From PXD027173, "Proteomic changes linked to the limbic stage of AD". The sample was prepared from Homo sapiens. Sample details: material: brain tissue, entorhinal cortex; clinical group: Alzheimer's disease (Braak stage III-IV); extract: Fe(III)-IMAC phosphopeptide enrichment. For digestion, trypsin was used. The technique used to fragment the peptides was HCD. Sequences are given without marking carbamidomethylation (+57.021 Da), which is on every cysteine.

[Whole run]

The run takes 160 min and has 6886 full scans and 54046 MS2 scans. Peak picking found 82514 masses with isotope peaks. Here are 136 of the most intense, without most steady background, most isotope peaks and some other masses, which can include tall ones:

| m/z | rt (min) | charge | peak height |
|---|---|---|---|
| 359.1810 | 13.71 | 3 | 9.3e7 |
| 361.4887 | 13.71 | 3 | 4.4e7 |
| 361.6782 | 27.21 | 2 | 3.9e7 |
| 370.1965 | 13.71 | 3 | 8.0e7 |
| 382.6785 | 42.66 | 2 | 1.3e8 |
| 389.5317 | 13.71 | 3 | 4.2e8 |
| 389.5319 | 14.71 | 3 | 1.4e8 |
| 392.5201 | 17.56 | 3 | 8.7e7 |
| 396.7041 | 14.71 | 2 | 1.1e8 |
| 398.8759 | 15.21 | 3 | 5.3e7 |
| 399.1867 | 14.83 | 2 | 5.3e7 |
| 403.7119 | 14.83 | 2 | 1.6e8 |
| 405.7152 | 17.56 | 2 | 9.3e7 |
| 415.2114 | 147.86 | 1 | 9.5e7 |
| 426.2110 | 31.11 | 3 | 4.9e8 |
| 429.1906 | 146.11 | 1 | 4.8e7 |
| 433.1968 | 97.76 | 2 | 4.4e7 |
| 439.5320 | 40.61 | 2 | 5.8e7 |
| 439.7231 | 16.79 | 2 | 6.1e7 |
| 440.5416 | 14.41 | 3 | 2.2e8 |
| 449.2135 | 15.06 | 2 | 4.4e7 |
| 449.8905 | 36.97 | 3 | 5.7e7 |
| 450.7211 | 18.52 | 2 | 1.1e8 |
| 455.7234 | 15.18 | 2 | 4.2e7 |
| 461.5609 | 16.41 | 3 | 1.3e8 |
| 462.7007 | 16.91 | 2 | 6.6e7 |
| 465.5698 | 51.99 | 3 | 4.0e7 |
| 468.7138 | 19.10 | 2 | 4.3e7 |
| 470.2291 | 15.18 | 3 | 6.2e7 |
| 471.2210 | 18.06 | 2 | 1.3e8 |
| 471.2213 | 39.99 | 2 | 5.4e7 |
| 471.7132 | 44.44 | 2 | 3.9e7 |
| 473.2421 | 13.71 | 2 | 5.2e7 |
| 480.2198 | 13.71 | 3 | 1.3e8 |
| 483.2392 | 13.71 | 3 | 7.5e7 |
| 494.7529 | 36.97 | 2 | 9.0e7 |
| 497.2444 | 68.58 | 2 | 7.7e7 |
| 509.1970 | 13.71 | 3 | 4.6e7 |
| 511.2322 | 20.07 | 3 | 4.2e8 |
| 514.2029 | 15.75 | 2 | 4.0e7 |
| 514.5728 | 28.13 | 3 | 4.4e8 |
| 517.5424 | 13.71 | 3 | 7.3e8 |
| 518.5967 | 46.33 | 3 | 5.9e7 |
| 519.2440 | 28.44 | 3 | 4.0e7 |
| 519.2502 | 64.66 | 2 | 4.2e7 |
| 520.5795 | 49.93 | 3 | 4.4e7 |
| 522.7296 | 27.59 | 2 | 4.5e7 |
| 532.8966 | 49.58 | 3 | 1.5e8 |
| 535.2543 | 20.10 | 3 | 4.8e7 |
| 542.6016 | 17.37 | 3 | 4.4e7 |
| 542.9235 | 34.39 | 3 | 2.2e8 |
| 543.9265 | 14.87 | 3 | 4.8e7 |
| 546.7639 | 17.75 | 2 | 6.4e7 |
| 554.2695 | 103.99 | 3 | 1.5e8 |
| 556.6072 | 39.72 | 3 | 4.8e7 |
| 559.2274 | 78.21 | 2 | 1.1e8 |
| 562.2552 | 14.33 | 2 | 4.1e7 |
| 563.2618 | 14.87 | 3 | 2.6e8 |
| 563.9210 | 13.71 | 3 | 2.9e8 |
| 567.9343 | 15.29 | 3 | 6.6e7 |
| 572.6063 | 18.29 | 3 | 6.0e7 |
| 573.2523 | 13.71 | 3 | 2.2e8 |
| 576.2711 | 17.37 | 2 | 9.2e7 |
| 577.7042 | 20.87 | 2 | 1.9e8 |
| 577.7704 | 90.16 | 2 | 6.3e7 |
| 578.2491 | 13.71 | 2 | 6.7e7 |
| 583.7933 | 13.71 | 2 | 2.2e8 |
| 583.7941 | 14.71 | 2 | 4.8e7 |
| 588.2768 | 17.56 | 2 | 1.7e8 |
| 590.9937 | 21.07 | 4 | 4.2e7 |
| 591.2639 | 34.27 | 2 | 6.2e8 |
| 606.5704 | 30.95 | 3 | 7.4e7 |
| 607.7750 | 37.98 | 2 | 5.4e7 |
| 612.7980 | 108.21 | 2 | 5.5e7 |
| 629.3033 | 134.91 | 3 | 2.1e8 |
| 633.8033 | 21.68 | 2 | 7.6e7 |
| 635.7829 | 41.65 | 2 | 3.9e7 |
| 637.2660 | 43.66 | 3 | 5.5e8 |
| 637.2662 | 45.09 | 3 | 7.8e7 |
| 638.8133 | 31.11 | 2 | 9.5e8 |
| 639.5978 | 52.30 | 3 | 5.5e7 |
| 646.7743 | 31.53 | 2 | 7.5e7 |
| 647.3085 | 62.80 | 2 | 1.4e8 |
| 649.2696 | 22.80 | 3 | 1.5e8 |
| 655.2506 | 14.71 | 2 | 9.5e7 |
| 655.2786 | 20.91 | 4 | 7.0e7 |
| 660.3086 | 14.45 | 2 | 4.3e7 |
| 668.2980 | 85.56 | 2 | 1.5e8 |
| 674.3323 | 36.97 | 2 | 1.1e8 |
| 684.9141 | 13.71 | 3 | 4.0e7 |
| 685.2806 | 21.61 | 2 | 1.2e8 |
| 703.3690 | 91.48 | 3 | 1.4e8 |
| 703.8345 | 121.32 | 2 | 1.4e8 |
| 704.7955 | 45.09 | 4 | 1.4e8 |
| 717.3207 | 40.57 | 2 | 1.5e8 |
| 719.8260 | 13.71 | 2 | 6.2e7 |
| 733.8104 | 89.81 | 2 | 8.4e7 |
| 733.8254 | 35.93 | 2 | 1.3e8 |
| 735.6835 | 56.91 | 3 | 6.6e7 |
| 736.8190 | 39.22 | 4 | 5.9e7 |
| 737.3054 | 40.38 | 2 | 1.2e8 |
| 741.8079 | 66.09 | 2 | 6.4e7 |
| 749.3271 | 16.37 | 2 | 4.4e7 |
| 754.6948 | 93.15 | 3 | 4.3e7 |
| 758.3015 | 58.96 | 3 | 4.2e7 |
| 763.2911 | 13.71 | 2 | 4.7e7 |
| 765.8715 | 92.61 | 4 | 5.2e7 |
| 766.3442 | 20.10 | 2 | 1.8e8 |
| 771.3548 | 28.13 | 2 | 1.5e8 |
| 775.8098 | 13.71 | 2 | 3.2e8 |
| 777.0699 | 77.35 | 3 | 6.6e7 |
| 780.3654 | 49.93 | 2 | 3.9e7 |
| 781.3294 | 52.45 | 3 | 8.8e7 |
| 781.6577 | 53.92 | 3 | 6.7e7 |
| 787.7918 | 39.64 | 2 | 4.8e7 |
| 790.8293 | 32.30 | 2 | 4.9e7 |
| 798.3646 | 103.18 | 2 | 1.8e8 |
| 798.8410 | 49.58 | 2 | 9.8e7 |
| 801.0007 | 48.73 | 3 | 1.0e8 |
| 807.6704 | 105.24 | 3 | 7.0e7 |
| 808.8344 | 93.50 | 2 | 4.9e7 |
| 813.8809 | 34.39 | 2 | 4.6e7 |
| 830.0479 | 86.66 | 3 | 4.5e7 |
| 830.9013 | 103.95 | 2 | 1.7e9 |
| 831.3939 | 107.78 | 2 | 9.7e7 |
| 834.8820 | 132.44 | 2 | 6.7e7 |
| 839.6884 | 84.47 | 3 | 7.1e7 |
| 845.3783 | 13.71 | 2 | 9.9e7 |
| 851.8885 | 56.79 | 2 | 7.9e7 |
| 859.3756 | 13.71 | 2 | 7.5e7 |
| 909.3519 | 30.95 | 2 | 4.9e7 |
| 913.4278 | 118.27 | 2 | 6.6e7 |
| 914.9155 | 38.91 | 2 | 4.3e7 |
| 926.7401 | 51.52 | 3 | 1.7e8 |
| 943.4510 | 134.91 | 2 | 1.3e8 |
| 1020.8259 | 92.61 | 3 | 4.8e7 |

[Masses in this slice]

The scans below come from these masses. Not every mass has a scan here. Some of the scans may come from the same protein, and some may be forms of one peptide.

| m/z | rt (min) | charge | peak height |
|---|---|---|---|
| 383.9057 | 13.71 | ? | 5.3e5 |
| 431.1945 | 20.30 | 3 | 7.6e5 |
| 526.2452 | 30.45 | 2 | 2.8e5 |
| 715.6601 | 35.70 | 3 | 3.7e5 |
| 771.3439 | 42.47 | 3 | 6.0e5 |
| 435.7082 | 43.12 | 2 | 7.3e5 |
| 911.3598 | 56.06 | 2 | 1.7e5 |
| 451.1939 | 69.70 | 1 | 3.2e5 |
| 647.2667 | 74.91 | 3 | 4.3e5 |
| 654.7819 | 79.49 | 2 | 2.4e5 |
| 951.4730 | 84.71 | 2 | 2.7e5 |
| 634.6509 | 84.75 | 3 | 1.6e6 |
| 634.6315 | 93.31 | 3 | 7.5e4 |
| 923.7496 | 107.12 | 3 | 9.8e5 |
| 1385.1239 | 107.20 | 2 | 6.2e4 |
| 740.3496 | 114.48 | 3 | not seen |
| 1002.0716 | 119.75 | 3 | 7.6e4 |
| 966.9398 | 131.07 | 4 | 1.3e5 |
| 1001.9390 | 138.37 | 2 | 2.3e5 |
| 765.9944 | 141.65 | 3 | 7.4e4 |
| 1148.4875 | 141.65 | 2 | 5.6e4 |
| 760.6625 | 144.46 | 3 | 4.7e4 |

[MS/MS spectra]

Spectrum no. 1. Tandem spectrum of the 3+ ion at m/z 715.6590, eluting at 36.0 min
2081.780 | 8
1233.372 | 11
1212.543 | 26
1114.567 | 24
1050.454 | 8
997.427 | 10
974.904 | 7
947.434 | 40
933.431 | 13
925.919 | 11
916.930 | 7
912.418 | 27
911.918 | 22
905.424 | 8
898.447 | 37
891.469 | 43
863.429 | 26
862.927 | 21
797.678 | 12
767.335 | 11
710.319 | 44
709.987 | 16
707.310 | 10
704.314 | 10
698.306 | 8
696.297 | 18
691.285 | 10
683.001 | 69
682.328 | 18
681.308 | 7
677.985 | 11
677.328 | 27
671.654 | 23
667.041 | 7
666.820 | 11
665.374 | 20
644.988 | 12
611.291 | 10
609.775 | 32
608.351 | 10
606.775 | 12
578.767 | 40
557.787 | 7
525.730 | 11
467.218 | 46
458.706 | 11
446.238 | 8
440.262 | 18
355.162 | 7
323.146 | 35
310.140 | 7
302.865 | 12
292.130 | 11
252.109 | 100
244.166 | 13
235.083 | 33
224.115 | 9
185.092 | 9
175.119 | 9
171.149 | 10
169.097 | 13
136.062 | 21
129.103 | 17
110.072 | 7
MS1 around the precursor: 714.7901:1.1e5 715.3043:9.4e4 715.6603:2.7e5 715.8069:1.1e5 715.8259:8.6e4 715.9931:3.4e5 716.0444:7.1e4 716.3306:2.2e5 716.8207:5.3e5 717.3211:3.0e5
Putative peptide: NHAGGQRPDPGS[+79.9663]PEGPAPPAR
Match probability: 90%
Peak labels:
110.072: imm(H)
169.097: PA internal
175.119: y1
224.115: a2
235.083: b2-NH3
252.109: b2
310.140: PDP internal
323.146: b3
355.162: EGPA internal
440.262: y4
446.238: y9²⁺
458.706: b9-NH3²⁺
467.218: b9²⁺
557.787: y12-H3PO4²⁺
578.767: b12-H3PO4²⁺
606.775: y12²⁺
608.351: y6
665.374: y7
683.001: precursor-H3PO4³⁺
709.987: precursor-NH3³⁺
862.927: y18-H3PO4²⁺
863.429: y18-H3PO4²⁺ M+1
891.469: y9
898.447: y19-H3PO4²⁺
911.918: y18²⁺
912.418: y18²⁺ M+1
933.431: b9
947.434: y19²⁺
1114.567: y12-H3PO4
1212.543: y12

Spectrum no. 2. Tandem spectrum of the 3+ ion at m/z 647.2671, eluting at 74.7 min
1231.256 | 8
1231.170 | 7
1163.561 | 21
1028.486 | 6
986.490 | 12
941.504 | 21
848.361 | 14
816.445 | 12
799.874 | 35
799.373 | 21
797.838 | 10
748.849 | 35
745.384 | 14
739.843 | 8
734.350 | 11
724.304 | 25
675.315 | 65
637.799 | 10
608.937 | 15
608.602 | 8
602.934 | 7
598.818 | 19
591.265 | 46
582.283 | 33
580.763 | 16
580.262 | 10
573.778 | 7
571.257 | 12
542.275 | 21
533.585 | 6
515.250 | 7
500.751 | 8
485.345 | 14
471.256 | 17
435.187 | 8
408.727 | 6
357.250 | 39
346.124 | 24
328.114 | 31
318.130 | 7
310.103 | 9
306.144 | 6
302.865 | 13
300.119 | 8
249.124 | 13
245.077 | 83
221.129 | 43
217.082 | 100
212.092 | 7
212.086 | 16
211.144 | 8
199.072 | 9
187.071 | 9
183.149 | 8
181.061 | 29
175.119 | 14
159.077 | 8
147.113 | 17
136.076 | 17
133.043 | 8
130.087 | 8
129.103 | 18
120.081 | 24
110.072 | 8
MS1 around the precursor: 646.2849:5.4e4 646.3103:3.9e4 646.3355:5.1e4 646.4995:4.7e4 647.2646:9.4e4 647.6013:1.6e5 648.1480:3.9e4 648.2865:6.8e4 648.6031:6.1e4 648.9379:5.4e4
Putative peptide: DETFGEYS[+79.9663]DSDEKPLK
Match probability: 99%
Peak labels:
120.081: imm(F)
129.103: y1-H2O
130.087: y1-NH3
136.076: imm(Y)
147.113: y1
159.077: GE-CO internal
183.149: PL-CO internal
187.071: GE internal
211.144: PL internal
217.082: a2
221.129: TF-CO internal
245.077: b2
249.124: TF internal
306.144: TFG internal
318.130: a3
328.114: b3-H2O
346.124: b3
357.250: y3
408.727: y7²⁺
435.187: ETFG internal
485.345: y4
500.751: y9-H3PO4²⁺
582.283: y10-H3PO4²⁺
675.315: y12-H3PO4²⁺
724.304: y12²⁺
748.849: y13-H3PO4²⁺
797.838: y13²⁺
799.373: y14-H3PO4²⁺
799.874: y14-H3PO4²⁺ M+1
816.445: y7
848.361: y14²⁺
1163.561: y10-H3PO4

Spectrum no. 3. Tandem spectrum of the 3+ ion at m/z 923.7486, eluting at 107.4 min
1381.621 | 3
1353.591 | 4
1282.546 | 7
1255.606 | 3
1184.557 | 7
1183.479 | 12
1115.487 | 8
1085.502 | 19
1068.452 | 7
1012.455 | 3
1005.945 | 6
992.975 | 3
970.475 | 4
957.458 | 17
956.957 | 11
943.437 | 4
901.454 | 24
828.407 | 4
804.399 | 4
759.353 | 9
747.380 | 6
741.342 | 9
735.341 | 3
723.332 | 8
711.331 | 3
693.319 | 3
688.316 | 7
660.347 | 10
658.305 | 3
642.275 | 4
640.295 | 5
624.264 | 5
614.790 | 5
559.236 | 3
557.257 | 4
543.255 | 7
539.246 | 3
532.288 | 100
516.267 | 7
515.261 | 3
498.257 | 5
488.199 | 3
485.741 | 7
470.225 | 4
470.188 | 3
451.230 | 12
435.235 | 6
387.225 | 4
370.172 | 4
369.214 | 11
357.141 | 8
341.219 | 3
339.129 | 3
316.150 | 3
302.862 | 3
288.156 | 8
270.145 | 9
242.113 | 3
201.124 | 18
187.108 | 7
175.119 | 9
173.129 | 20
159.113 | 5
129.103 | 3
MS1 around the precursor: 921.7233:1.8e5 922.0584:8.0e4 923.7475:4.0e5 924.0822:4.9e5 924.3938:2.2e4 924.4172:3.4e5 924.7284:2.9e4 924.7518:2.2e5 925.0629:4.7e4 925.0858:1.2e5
Putative peptide: TVSVEGDAPGSDLSTAVDS[+79.9663]PGSQPPYR
Match probability: 99%
Peak labels:
159.113: VS-CO internal
173.129: a2
175.119: y1
187.108: VS internal
201.124: b2
242.113: PGS internal
270.145: b3-H2O
288.156: b3
316.150: SVE internal
357.141: PGSD internal
369.214: b4-H2O
370.172: PGSQ internal
387.225: b4
435.235: y3
451.230: y8²⁺
470.225: PGSDL internal
485.741: y9-H3PO4²⁺
498.257: b5-H2O
515.261: y4-NH3
516.267: b5
532.288: y4
543.255: y10-H3PO4²⁺
557.257: PGSDLS internal
660.347: y5
688.316: b7
741.342: b8-H2O
747.380: y6
759.353: b8
804.399: y7
901.454: y8
956.957: y19-H3PO4²⁺
957.458: y19-H3PO4²⁺ M+1
970.475: y9-H3PO4
1005.945: y19²⁺
1068.452: y9
1085.502: y10-H3PO4
1115.487: b12
1183.479: y10
1255.606: y12-H3PO4
1282.546: y11
1353.591: y12

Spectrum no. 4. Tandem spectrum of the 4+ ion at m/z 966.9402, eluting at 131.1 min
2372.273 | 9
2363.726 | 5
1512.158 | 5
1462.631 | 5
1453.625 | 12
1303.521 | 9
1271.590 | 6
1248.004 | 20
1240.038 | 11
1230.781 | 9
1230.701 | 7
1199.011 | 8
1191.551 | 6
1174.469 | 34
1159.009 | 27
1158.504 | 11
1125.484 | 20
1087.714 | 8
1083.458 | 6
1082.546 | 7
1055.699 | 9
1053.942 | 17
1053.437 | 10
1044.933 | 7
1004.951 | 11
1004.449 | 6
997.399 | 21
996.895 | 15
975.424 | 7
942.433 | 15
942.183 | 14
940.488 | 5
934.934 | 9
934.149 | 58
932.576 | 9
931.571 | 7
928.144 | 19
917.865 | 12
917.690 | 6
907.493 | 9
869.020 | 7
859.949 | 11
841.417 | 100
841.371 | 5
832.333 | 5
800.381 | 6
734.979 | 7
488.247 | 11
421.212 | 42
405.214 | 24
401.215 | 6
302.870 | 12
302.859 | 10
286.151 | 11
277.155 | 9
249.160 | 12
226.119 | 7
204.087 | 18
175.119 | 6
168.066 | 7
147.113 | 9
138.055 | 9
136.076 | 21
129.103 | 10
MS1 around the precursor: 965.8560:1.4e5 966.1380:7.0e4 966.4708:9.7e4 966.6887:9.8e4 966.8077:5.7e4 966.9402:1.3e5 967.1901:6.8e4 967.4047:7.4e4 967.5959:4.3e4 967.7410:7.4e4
Putative peptide: RESKEQQEDS[+79.9663]SATSFSDLPLYLDDTVPQQSPER at M+2
Match probability: 20%
Other candidates: RES[+79.9663]KEQQEDSSATSFSDLPLYLDDTVPQQSPER at M+2, 20%; RESKEQQEDSS[+79.9663]ATSFSDLPLYLDDTVPQQSPER at M+2, 15%; RESKEQQEDSSATS[+79.9663]FSDLPLYLDDTVPQQSPER at M+2, 15%
Positional isomers that this scan does not fully resolve.
Peak labels under the best match:
136.076: imm(Y)
175.119: y1
286.151: b2
401.215: y3
421.212: y7²⁺
488.247: y4
734.979: b19³⁺
841.417: y7
940.488: y8
996.895: b17²⁺
997.399: b17²⁺ M+1
1004.449: b18-H3PO4²⁺
1004.951: b18-H3PO4²⁺ M+1
1044.933: b18-NH3²⁺
1053.437: b18²⁺
1053.942: b18²⁺ M+1
1158.504: b20²⁺
1159.009: b20²⁺ M+1
1240.038: b21²⁺
1271.590: y11
1453.625: b25-NH3²⁺

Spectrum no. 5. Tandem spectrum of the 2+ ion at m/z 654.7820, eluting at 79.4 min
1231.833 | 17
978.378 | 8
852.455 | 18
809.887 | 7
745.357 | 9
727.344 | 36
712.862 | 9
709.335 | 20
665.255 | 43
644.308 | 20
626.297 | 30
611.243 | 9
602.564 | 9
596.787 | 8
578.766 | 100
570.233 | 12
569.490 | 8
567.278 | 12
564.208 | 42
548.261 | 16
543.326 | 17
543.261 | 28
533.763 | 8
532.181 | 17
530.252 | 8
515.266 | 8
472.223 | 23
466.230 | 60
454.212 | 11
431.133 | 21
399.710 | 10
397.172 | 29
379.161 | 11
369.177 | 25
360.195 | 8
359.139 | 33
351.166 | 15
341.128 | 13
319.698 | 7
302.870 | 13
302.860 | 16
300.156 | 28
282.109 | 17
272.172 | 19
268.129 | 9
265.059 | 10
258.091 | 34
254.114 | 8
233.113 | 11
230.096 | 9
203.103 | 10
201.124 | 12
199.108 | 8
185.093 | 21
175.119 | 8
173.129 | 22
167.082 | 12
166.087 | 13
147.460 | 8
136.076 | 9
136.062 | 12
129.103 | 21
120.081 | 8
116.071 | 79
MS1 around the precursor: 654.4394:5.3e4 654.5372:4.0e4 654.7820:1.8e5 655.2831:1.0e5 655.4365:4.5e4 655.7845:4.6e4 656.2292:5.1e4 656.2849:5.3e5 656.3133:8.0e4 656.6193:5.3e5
Putative peptide: PCTLATTPS[+79.9663]PSP
Match probability: 70%
Other candidates: PCTLATTPSPS[+79.9663]P, 25%
Positional isomers that this scan does not fully resolve.
Peak labels under the best match:
116.071: y1
185.093: y2-H2O
199.108: TP internal
203.103: y2
230.096: a2
258.091: b2
265.059: PS[+79.9663] internal
300.156: y3
341.128: b3-H2O
359.139: b3
369.177: y4-H3PO4
454.212: b4-H2O
466.230: y5-H3PO4
472.223: b4
515.266: a5
543.261: b5
564.208: y5
567.278: y6-H3PO4
626.297: b6-H2O
644.308: b6
665.255: y6
727.344: b7-H2O
745.357: b7
852.455: y9-H3PO4

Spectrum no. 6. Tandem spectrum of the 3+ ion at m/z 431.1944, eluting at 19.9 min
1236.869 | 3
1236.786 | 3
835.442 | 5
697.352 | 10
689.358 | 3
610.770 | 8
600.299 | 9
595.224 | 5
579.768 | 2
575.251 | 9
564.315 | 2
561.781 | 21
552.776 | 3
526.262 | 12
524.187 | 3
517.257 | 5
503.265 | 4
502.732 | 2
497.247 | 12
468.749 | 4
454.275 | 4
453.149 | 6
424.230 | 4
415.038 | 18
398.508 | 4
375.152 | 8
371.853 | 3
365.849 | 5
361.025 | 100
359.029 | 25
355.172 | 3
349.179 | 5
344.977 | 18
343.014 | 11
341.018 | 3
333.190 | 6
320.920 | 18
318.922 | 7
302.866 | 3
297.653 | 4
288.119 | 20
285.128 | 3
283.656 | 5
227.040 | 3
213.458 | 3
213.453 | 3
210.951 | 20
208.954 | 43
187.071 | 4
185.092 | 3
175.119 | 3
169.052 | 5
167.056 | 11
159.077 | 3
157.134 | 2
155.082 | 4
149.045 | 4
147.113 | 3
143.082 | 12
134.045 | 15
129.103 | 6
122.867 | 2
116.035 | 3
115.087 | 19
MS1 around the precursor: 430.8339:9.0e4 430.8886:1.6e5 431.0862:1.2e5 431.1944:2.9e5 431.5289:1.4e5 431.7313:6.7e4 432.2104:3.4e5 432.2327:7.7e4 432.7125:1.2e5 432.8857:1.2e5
Putative peptide: none found

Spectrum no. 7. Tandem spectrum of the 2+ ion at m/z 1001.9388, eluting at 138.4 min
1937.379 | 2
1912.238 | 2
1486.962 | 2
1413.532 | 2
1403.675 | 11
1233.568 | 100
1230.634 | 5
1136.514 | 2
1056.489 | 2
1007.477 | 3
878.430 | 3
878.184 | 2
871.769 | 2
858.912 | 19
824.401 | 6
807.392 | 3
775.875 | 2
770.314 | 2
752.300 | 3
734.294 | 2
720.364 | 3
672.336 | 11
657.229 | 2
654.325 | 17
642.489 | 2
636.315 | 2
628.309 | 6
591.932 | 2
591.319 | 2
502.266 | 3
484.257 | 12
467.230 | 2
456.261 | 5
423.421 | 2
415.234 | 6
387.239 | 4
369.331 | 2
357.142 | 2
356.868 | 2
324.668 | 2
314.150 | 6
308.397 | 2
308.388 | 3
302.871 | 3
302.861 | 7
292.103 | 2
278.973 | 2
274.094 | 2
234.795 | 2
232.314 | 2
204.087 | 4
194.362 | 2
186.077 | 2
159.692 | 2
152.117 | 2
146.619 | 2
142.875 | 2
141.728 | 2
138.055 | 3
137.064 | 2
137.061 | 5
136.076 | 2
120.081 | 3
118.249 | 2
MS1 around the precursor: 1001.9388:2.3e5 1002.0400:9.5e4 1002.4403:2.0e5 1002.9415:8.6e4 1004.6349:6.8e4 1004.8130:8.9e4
Putative peptide: STS[+79.9663]PFGIPEEASEMLEAK
Match probability: 95%
Peak labels:
120.081: imm(F)
415.234: PFGI internal
591.319: y5
657.229: b6
672.336: b7-H3PO4
720.364: y6
752.300: b7-H2O
770.314: b7
775.875: y14²⁺
807.392: y7
824.401: y15²⁺
858.912: y16-H3PO4²⁺
878.430: y8
1007.477: y9
1136.514: y10
1233.568: y11
1403.675: y13

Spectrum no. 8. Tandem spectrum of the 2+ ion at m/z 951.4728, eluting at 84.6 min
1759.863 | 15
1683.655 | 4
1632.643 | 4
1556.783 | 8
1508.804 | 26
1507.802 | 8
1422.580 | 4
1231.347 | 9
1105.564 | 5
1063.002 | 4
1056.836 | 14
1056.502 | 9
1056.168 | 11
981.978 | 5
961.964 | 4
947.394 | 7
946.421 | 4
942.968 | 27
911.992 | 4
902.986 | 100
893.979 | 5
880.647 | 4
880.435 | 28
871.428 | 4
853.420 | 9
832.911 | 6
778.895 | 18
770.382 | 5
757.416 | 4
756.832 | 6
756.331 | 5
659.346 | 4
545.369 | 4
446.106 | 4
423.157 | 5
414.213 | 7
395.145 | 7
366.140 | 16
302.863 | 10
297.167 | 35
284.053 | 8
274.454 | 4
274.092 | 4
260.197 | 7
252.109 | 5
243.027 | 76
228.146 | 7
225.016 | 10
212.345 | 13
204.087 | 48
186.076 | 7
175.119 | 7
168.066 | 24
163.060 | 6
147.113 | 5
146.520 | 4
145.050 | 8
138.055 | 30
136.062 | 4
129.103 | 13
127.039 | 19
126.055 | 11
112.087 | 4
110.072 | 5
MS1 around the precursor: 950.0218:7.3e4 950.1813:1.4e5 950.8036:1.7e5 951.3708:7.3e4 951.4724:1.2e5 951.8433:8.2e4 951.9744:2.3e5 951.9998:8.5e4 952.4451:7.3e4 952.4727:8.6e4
Putative peptide: RAS[+79.9663]PPGTPTPEADATLLK
Match probability: 90%
Peak labels:
112.087: imm(R-NH3)
129.103: y1-H2O
147.113: y1
228.146: b2
260.197: y2
297.167: b3-H3PO4
395.145: b3
545.369: y5
756.331: b15-H2O²⁺
756.832: b15-H2O²⁺ M+1
942.968: precursor-NH3²⁺
1507.802: y15

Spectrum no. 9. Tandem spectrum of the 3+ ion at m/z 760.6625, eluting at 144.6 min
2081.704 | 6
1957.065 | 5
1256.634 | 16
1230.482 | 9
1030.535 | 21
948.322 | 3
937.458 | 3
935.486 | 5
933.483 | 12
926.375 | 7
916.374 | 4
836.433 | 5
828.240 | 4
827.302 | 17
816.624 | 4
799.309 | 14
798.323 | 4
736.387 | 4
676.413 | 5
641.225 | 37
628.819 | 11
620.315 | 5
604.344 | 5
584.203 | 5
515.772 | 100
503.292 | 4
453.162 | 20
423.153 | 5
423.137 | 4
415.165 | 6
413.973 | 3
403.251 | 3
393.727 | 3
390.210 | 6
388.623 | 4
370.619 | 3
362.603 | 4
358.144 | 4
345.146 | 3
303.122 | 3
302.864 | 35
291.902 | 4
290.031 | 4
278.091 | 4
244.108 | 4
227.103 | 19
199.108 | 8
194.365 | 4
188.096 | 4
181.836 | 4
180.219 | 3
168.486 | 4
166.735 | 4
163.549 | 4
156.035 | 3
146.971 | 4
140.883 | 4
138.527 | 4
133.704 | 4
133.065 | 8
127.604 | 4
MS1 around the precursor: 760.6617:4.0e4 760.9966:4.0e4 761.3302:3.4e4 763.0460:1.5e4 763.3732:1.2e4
Putative peptide: [+42.0106]-S[+79.9663]DPEMGWVPEPPTMTLGASR
Match probability: 99%
Peak labels:
199.108: PT internal
227.103: PE internal
244.108: GW internal
358.144: PEM internal
390.210: y4
415.165: PEMG internal
453.162: b4-H3PO4
503.292: y5
515.772: y10²⁺
584.203: b5-H3PO4
604.344: y6
628.819: y12²⁺
641.225: b6-H3PO4
827.302: b7-H3PO4
836.433: y8
926.375: b8-H3PO4
933.483: y9
1030.535: y10
1256.634: y12

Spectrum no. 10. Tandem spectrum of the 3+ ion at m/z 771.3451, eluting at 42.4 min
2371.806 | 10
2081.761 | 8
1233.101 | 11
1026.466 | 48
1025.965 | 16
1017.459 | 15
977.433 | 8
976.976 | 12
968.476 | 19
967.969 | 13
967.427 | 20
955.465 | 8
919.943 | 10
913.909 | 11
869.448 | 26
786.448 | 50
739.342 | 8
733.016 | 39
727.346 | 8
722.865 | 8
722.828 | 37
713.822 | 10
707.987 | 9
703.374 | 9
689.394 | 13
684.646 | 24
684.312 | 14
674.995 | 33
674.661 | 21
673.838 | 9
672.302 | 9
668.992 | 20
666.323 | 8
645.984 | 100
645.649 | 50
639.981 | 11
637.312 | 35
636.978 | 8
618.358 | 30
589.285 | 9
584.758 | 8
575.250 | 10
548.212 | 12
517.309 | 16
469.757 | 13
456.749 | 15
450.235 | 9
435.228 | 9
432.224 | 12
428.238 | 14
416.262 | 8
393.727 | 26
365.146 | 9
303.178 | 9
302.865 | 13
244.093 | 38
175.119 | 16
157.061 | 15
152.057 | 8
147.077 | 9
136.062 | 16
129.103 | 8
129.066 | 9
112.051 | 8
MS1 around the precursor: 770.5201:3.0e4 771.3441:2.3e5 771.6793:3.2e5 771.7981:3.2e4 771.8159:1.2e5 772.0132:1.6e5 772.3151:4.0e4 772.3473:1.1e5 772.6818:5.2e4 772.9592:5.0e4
Putative peptide: SSSPGAGGGHSTSTSTS[+79.9663]PATTLQR
Match probability: 70%
Other candidates: SSSPGAGGGHSTSTS[+79.9663]TSPATTLQR, 5%
Positional isomers that this scan does not fully resolve.
Peak labels under the best match:
147.077: a2
157.061: b2-H2O
175.119: y1
244.093: b3-H2O
303.178: y2
393.727: y7²⁺
416.262: y3
428.238: y8-H3PO4²⁺
517.309: y4
618.358: y5
684.312: y21³⁺
684.646: y21³⁺ M+1
689.394: y6
786.448: y7
976.976: y21-H3PO4²⁺
977.433: y20²⁺
1017.459: y21-NH3²⁺
1025.965: y21²⁺

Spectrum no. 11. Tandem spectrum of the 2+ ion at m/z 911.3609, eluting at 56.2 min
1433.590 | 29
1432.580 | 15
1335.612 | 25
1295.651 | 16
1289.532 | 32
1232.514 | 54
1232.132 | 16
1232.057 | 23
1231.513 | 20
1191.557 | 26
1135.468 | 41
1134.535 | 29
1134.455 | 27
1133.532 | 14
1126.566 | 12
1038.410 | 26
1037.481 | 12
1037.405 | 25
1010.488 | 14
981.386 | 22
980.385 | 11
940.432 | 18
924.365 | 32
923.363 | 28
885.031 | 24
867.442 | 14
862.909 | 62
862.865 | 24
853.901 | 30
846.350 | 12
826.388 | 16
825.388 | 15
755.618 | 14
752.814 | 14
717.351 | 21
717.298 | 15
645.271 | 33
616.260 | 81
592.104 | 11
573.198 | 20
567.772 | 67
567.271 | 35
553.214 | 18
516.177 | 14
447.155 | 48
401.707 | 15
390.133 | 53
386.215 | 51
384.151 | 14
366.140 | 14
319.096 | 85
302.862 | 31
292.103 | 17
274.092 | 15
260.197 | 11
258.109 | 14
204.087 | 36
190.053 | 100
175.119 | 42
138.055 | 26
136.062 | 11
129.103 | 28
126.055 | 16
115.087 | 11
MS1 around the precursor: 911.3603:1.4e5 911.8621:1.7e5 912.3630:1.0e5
Putative peptide: [+42.0106]-M[+15.9949]EAGSGPPGGPGSES[+79.9663]PNR
Match probability: 98%
Peak labels:
175.119: y1
190.053: b1
258.109: EAG internal
319.096: b2
386.215: y3
390.133: b3
447.155: b4
516.177: b5-H2O
553.214: y4
567.271: y12-H3PO4²⁺
573.198: b6-H2O
616.260: y12²⁺
825.388: y8-H3PO4
923.363: y8
924.365: y8 M+1
980.385: y9
1037.405: y10
1038.410: y10 M+1
1133.532: y12-H3PO4
1134.455: y11
1231.513: y12
1432.580: y15

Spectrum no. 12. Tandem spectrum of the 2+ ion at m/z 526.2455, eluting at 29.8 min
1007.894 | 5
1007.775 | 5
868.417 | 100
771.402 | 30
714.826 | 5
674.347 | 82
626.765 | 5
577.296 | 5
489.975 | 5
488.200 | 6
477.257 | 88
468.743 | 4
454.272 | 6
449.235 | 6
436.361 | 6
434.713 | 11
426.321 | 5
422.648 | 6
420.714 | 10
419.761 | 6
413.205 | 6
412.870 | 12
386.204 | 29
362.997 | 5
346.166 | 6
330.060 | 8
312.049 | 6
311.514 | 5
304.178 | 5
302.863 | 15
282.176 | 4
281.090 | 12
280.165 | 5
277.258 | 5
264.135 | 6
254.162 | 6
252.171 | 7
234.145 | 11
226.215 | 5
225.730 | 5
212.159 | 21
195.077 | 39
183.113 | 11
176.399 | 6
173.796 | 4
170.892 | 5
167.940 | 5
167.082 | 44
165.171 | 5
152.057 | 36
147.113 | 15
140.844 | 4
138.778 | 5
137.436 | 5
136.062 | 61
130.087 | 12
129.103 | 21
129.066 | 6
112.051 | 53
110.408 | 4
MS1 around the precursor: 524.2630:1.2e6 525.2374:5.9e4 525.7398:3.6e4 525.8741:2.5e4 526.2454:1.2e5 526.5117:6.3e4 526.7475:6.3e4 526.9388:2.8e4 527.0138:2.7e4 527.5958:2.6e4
Putative peptide: LS[+79.9663]PPQSQSK
Match probability: 99%
Peak labels:
129.103: y1-H2O
130.087: y1-NH3
147.113: y1
183.113: b2-H3PO4
234.145: y2
280.165: b3-H3PO4
281.090: b2
386.204: y7²⁺
420.714: y8-H3PO4²⁺
449.235: y4
477.257: precursor-H3PO4²⁺
577.296: y5
674.347: y6
771.402: y7

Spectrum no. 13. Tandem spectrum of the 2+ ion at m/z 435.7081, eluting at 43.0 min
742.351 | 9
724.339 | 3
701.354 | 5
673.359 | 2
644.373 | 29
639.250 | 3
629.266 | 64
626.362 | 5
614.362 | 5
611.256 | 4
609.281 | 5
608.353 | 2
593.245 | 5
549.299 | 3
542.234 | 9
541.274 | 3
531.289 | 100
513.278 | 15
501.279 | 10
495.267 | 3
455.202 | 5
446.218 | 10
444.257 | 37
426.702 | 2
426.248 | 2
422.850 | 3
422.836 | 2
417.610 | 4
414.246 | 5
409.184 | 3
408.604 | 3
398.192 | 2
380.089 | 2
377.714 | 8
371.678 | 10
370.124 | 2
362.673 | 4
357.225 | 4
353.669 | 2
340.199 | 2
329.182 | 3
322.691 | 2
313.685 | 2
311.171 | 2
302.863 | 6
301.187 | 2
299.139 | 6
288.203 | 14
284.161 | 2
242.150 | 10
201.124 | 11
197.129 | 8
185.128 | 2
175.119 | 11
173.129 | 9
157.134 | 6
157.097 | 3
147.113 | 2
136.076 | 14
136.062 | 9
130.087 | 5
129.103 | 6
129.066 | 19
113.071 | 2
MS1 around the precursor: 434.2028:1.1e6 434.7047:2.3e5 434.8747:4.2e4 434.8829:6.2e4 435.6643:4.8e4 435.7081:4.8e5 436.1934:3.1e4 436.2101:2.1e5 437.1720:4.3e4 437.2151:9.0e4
Putative peptide: GALSSS[+79.9663]LR
Match probability: 99%
Peak labels:
129.066: b2
157.134: AL-CO internal
173.129: LS-CO internal
175.119: y1
185.128: AL internal
201.124: LS internal
242.150: b3
288.203: y2
301.187: a4
311.171: b4-H2O
322.691: y6-H3PO4²⁺
329.182: b4
357.225: y3-H3PO4
362.673: y6-H2O²⁺
371.678: y6²⁺
398.192: y7-H2O²⁺
426.702: precursor-H2O²⁺
444.257: y4-H3PO4
455.202: y3
531.289: y5-H3PO4
542.234: y4
611.256: y5-H2O
629.266: y5
644.373: y6-H3PO4
724.339: y6-H2O
742.351: y6

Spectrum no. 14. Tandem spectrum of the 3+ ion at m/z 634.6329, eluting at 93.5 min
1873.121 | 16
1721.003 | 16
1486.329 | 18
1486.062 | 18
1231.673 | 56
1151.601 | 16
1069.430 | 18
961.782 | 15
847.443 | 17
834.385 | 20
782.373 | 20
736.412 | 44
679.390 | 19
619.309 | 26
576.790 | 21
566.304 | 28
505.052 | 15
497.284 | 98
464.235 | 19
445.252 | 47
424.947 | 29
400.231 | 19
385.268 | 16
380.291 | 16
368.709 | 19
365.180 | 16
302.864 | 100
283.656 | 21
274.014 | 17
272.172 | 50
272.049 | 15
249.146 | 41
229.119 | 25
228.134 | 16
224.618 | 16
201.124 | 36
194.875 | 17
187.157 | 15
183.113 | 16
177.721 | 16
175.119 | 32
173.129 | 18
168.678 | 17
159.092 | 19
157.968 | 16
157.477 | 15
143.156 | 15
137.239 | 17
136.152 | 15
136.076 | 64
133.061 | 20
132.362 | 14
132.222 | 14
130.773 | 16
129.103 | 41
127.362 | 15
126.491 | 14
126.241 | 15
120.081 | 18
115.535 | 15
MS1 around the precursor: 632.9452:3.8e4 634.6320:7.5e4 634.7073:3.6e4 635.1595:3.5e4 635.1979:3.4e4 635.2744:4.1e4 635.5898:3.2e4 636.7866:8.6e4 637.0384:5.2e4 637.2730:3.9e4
Putative peptide: QVVEYYASQGIS[+79.9663]PGAPR
Match probability: 99%
Peak labels:
136.076: imm(Y)
175.119: y1
228.134: b2
249.146: y5²⁺
272.172: y2
283.656: y6-H3PO4²⁺
368.709: y8-H3PO4²⁺
400.231: y4
497.284: y5
566.304: y6-H3PO4
619.309: b5
679.390: y7-H3PO4
736.412: y8-H3PO4
782.373: b6
834.385: y8

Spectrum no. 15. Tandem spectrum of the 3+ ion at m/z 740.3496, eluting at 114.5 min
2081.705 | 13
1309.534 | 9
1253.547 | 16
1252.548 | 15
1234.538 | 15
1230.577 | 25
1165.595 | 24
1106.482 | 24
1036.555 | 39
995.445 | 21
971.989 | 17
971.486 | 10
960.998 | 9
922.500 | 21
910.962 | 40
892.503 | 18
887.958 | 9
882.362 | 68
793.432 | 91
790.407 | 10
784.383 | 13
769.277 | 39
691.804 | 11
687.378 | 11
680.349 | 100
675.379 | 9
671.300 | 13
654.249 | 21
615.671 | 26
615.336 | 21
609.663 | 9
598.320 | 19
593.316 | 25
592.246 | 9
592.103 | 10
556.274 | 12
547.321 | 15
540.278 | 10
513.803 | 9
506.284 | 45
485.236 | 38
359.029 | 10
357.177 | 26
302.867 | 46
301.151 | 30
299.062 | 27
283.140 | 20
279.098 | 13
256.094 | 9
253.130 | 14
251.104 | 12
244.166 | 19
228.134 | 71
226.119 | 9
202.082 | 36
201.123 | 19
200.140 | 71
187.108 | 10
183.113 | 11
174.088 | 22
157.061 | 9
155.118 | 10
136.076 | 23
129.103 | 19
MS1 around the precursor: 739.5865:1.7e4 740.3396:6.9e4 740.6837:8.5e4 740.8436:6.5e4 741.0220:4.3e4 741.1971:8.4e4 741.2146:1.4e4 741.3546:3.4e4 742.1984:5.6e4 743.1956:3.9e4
Putative peptide: NSVGS[+79.9663]LDSTIEGSVISSPRPH
Match probability: 40%
Other candidates: NSVGSLDS[+79.9663]TIEGSVISSPRPH, 35%; NSVGSLDST[+79.9663]IEGSVISSPRPH, 25%
Positional isomers that this scan does not fully resolve.
Peak labels under the best match:
174.088: a2
202.082: b2
253.130: y2
283.140: b3-H2O
301.151: b3
506.284: y4
540.278: b6-H3PO4
593.316: y5
680.349: y6
793.432: y7
892.503: y8
910.962: y18-H3PO4²⁺
1036.555: y10
1165.595: y11
1309.534: b13-H2O

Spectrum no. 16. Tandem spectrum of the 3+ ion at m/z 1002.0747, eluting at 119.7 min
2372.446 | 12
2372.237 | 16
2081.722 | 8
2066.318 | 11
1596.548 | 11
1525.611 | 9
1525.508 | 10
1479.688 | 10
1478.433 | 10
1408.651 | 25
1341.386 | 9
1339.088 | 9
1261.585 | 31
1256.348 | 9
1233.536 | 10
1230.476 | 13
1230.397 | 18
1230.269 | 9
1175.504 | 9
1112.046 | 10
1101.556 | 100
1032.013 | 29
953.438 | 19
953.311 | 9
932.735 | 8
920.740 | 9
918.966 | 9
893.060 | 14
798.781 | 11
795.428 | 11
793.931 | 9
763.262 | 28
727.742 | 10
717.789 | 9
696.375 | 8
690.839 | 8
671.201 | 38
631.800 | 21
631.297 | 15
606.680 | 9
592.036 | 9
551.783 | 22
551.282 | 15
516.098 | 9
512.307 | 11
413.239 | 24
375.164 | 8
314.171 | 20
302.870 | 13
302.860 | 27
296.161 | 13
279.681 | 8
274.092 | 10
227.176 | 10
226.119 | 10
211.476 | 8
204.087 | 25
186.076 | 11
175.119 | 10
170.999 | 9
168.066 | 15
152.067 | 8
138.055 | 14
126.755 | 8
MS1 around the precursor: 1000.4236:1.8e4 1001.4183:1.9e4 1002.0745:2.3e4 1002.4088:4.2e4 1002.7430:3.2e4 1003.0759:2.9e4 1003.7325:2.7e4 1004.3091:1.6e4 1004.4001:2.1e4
Putative peptide: AM[+15.9949]DNHS[+79.9663]DSEEELAAFCPQLDDSTVAR
Match probability: 55%
Other candidates: AM[+15.9949]DNHSDS[+79.9663]EEELAAFCPQLDDSTVAR, 35%
Positional isomers that this scan does not fully resolve.
Peak labels under the best match:
175.119: y1
296.161: ELA-H2O internal
314.171: ELA internal
551.282: y10²⁺
606.680: b10²⁺
631.297: y11²⁺
631.800: y11²⁺ M+1
671.201: b11²⁺
727.742: b12²⁺
763.262: b13²⁺
798.781: b14²⁺
1101.556: y10
1261.585: y11
1341.386: b11
1408.651: y12
1479.688: y13
1525.508: b13
1596.548: b14

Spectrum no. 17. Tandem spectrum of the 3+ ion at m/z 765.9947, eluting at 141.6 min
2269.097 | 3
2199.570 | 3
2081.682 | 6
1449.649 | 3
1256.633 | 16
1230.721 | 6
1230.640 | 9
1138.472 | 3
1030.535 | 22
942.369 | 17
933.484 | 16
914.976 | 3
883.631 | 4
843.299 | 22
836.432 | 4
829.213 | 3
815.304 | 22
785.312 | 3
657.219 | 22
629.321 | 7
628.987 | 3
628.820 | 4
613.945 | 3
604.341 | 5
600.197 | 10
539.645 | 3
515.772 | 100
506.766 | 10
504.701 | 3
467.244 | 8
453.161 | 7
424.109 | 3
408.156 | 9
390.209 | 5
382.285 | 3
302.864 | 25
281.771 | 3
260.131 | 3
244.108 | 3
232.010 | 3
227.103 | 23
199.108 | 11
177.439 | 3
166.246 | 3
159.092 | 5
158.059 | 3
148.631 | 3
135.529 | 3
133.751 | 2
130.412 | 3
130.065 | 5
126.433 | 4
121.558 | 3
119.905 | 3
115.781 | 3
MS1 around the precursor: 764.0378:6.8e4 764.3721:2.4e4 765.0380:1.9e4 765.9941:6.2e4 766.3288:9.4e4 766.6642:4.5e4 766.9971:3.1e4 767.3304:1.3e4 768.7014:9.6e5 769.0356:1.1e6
Relative to scan 9, the neutral mass is about 16.00 Da heavier. Recurring here: scan 9's y4, y6, y8, y9, y10, y10²⁺, y12 and y12²⁺.
Putative peptide: [+42.0106]-S[+79.9663]DPEM[+15.9949]GWVPEPPTMTLGASR
Match probability: 99%
Peak labels:
159.092: imm(W)
199.108: PT internal
227.103: PE internal
244.108: GW internal
390.209: y4
453.161: b4-H3PO4
467.244: y9²⁺
506.766: y10-H2O²⁺
515.772: y10²⁺
600.197: b5-H3PO4
604.341: y6
628.820: y12²⁺
657.219: b6-H3PO4
836.432: y8
843.299: b7-H3PO4
933.484: y9
942.369: b8-H3PO4
1030.535: y10
1256.633: y12

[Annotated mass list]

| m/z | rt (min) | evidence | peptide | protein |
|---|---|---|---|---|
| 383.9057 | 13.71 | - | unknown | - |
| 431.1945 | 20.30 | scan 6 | unknown | - |
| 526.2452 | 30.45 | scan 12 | LS[+79.9663]PPQSQSK | BAIAP2 |
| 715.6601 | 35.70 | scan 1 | NHAGGQRPDPGS[+79.9663]PEGPAPPAR | REM2 |
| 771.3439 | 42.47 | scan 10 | SSSPGAGGGHSTSTSTS[+79.9663]PATTLQR (uncertain) | IQSEC2, if the peptide is right |
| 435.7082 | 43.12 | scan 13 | GALSSS[+79.9663]LR | IQSEC2 |
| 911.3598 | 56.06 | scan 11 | [+42.0106]-M[+15.9949]EAGSGPPGGPGSES[+79.9663]PNR | IQSEC2 |
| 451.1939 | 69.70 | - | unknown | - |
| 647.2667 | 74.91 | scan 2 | DETFGEYS[+79.9663]DSDEKPLK | CHL1 |
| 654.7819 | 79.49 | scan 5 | PCTLATTPS[+79.9663]PSP (site uncertain) | CPNE6 |
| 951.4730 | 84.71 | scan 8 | RAS[+79.9663]PPGTPTPEADATLLK | REM2 |
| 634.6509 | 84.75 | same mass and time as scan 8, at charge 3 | RAS[+79.9663]PPGTPTPEADATLLK | REM2 |
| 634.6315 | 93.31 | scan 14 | QVVEYYASQGIS[+79.9663]PGAPR | CPNE6 |
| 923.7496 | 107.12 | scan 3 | TVSVEGDAPGSDLSTAVDS[+79.9663]PGSQPPYR | IQSEC2 |
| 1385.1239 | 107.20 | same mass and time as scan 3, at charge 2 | TVSVEGDAPGSDLSTAVDS[+79.9663]PGSQPPYR | IQSEC2 |
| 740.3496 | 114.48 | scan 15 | NSVGS[+79.9663]LDSTIEGSVISSPRPH (site uncertain) | IQSEC2 |
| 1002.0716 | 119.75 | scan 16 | AM[+15.9949]DNHS[+79.9663]DSEEELAAFCPQLDDSTVAR (site uncertain) | RETREG3 |
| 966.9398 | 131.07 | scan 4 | RESKEQQEDS[+79.9663]SATSFSDLPLYLDDTVPQQSPER at M+2 (only a guess) | IQSEC2, if the peptide is right |
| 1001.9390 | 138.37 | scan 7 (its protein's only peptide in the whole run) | STS[+79.9663]PFGIPEEASEMLEAK | GPRASP2 (rests on one peptide) |
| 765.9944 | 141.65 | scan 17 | [+42.0106]-S[+79.9663]DPEM[+15.9949]GWVPEPPTMTLGASR | CPNE6 |
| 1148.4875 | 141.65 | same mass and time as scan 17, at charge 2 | [+42.0106]-S[+79.9663]DPEM[+15.9949]GWVPEPPTMTLGASR | CPNE6 |
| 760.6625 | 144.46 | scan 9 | [+42.0106]-S[+79.9663]DPEMGWVPEPPTMTLGASR | CPNE6 |

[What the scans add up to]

- Scans 1 and 8: 2 peptides of GTP-binding protein REM 2 (REM2, Q8IYK8). These scans cover residues 25-42 and 284-304 of its 340 residues.
- Scans 3, 11, 13 and 15: 4 peptides of IQ motif and SEC7 domain-containing protein 2 (IQSEC2, Q5JU85). These scans cover residues 1-18, 244-270, 1138-1145 and 1157-1177 of its 1488 residues. Scans 4 and 10 may belong here too.
- Scans 5, 9, 14 and 17: 3 peptides of Copine-6 (CPNE6, O95741). These scans cover residues 2-21 and 529-557 of its 557 residues.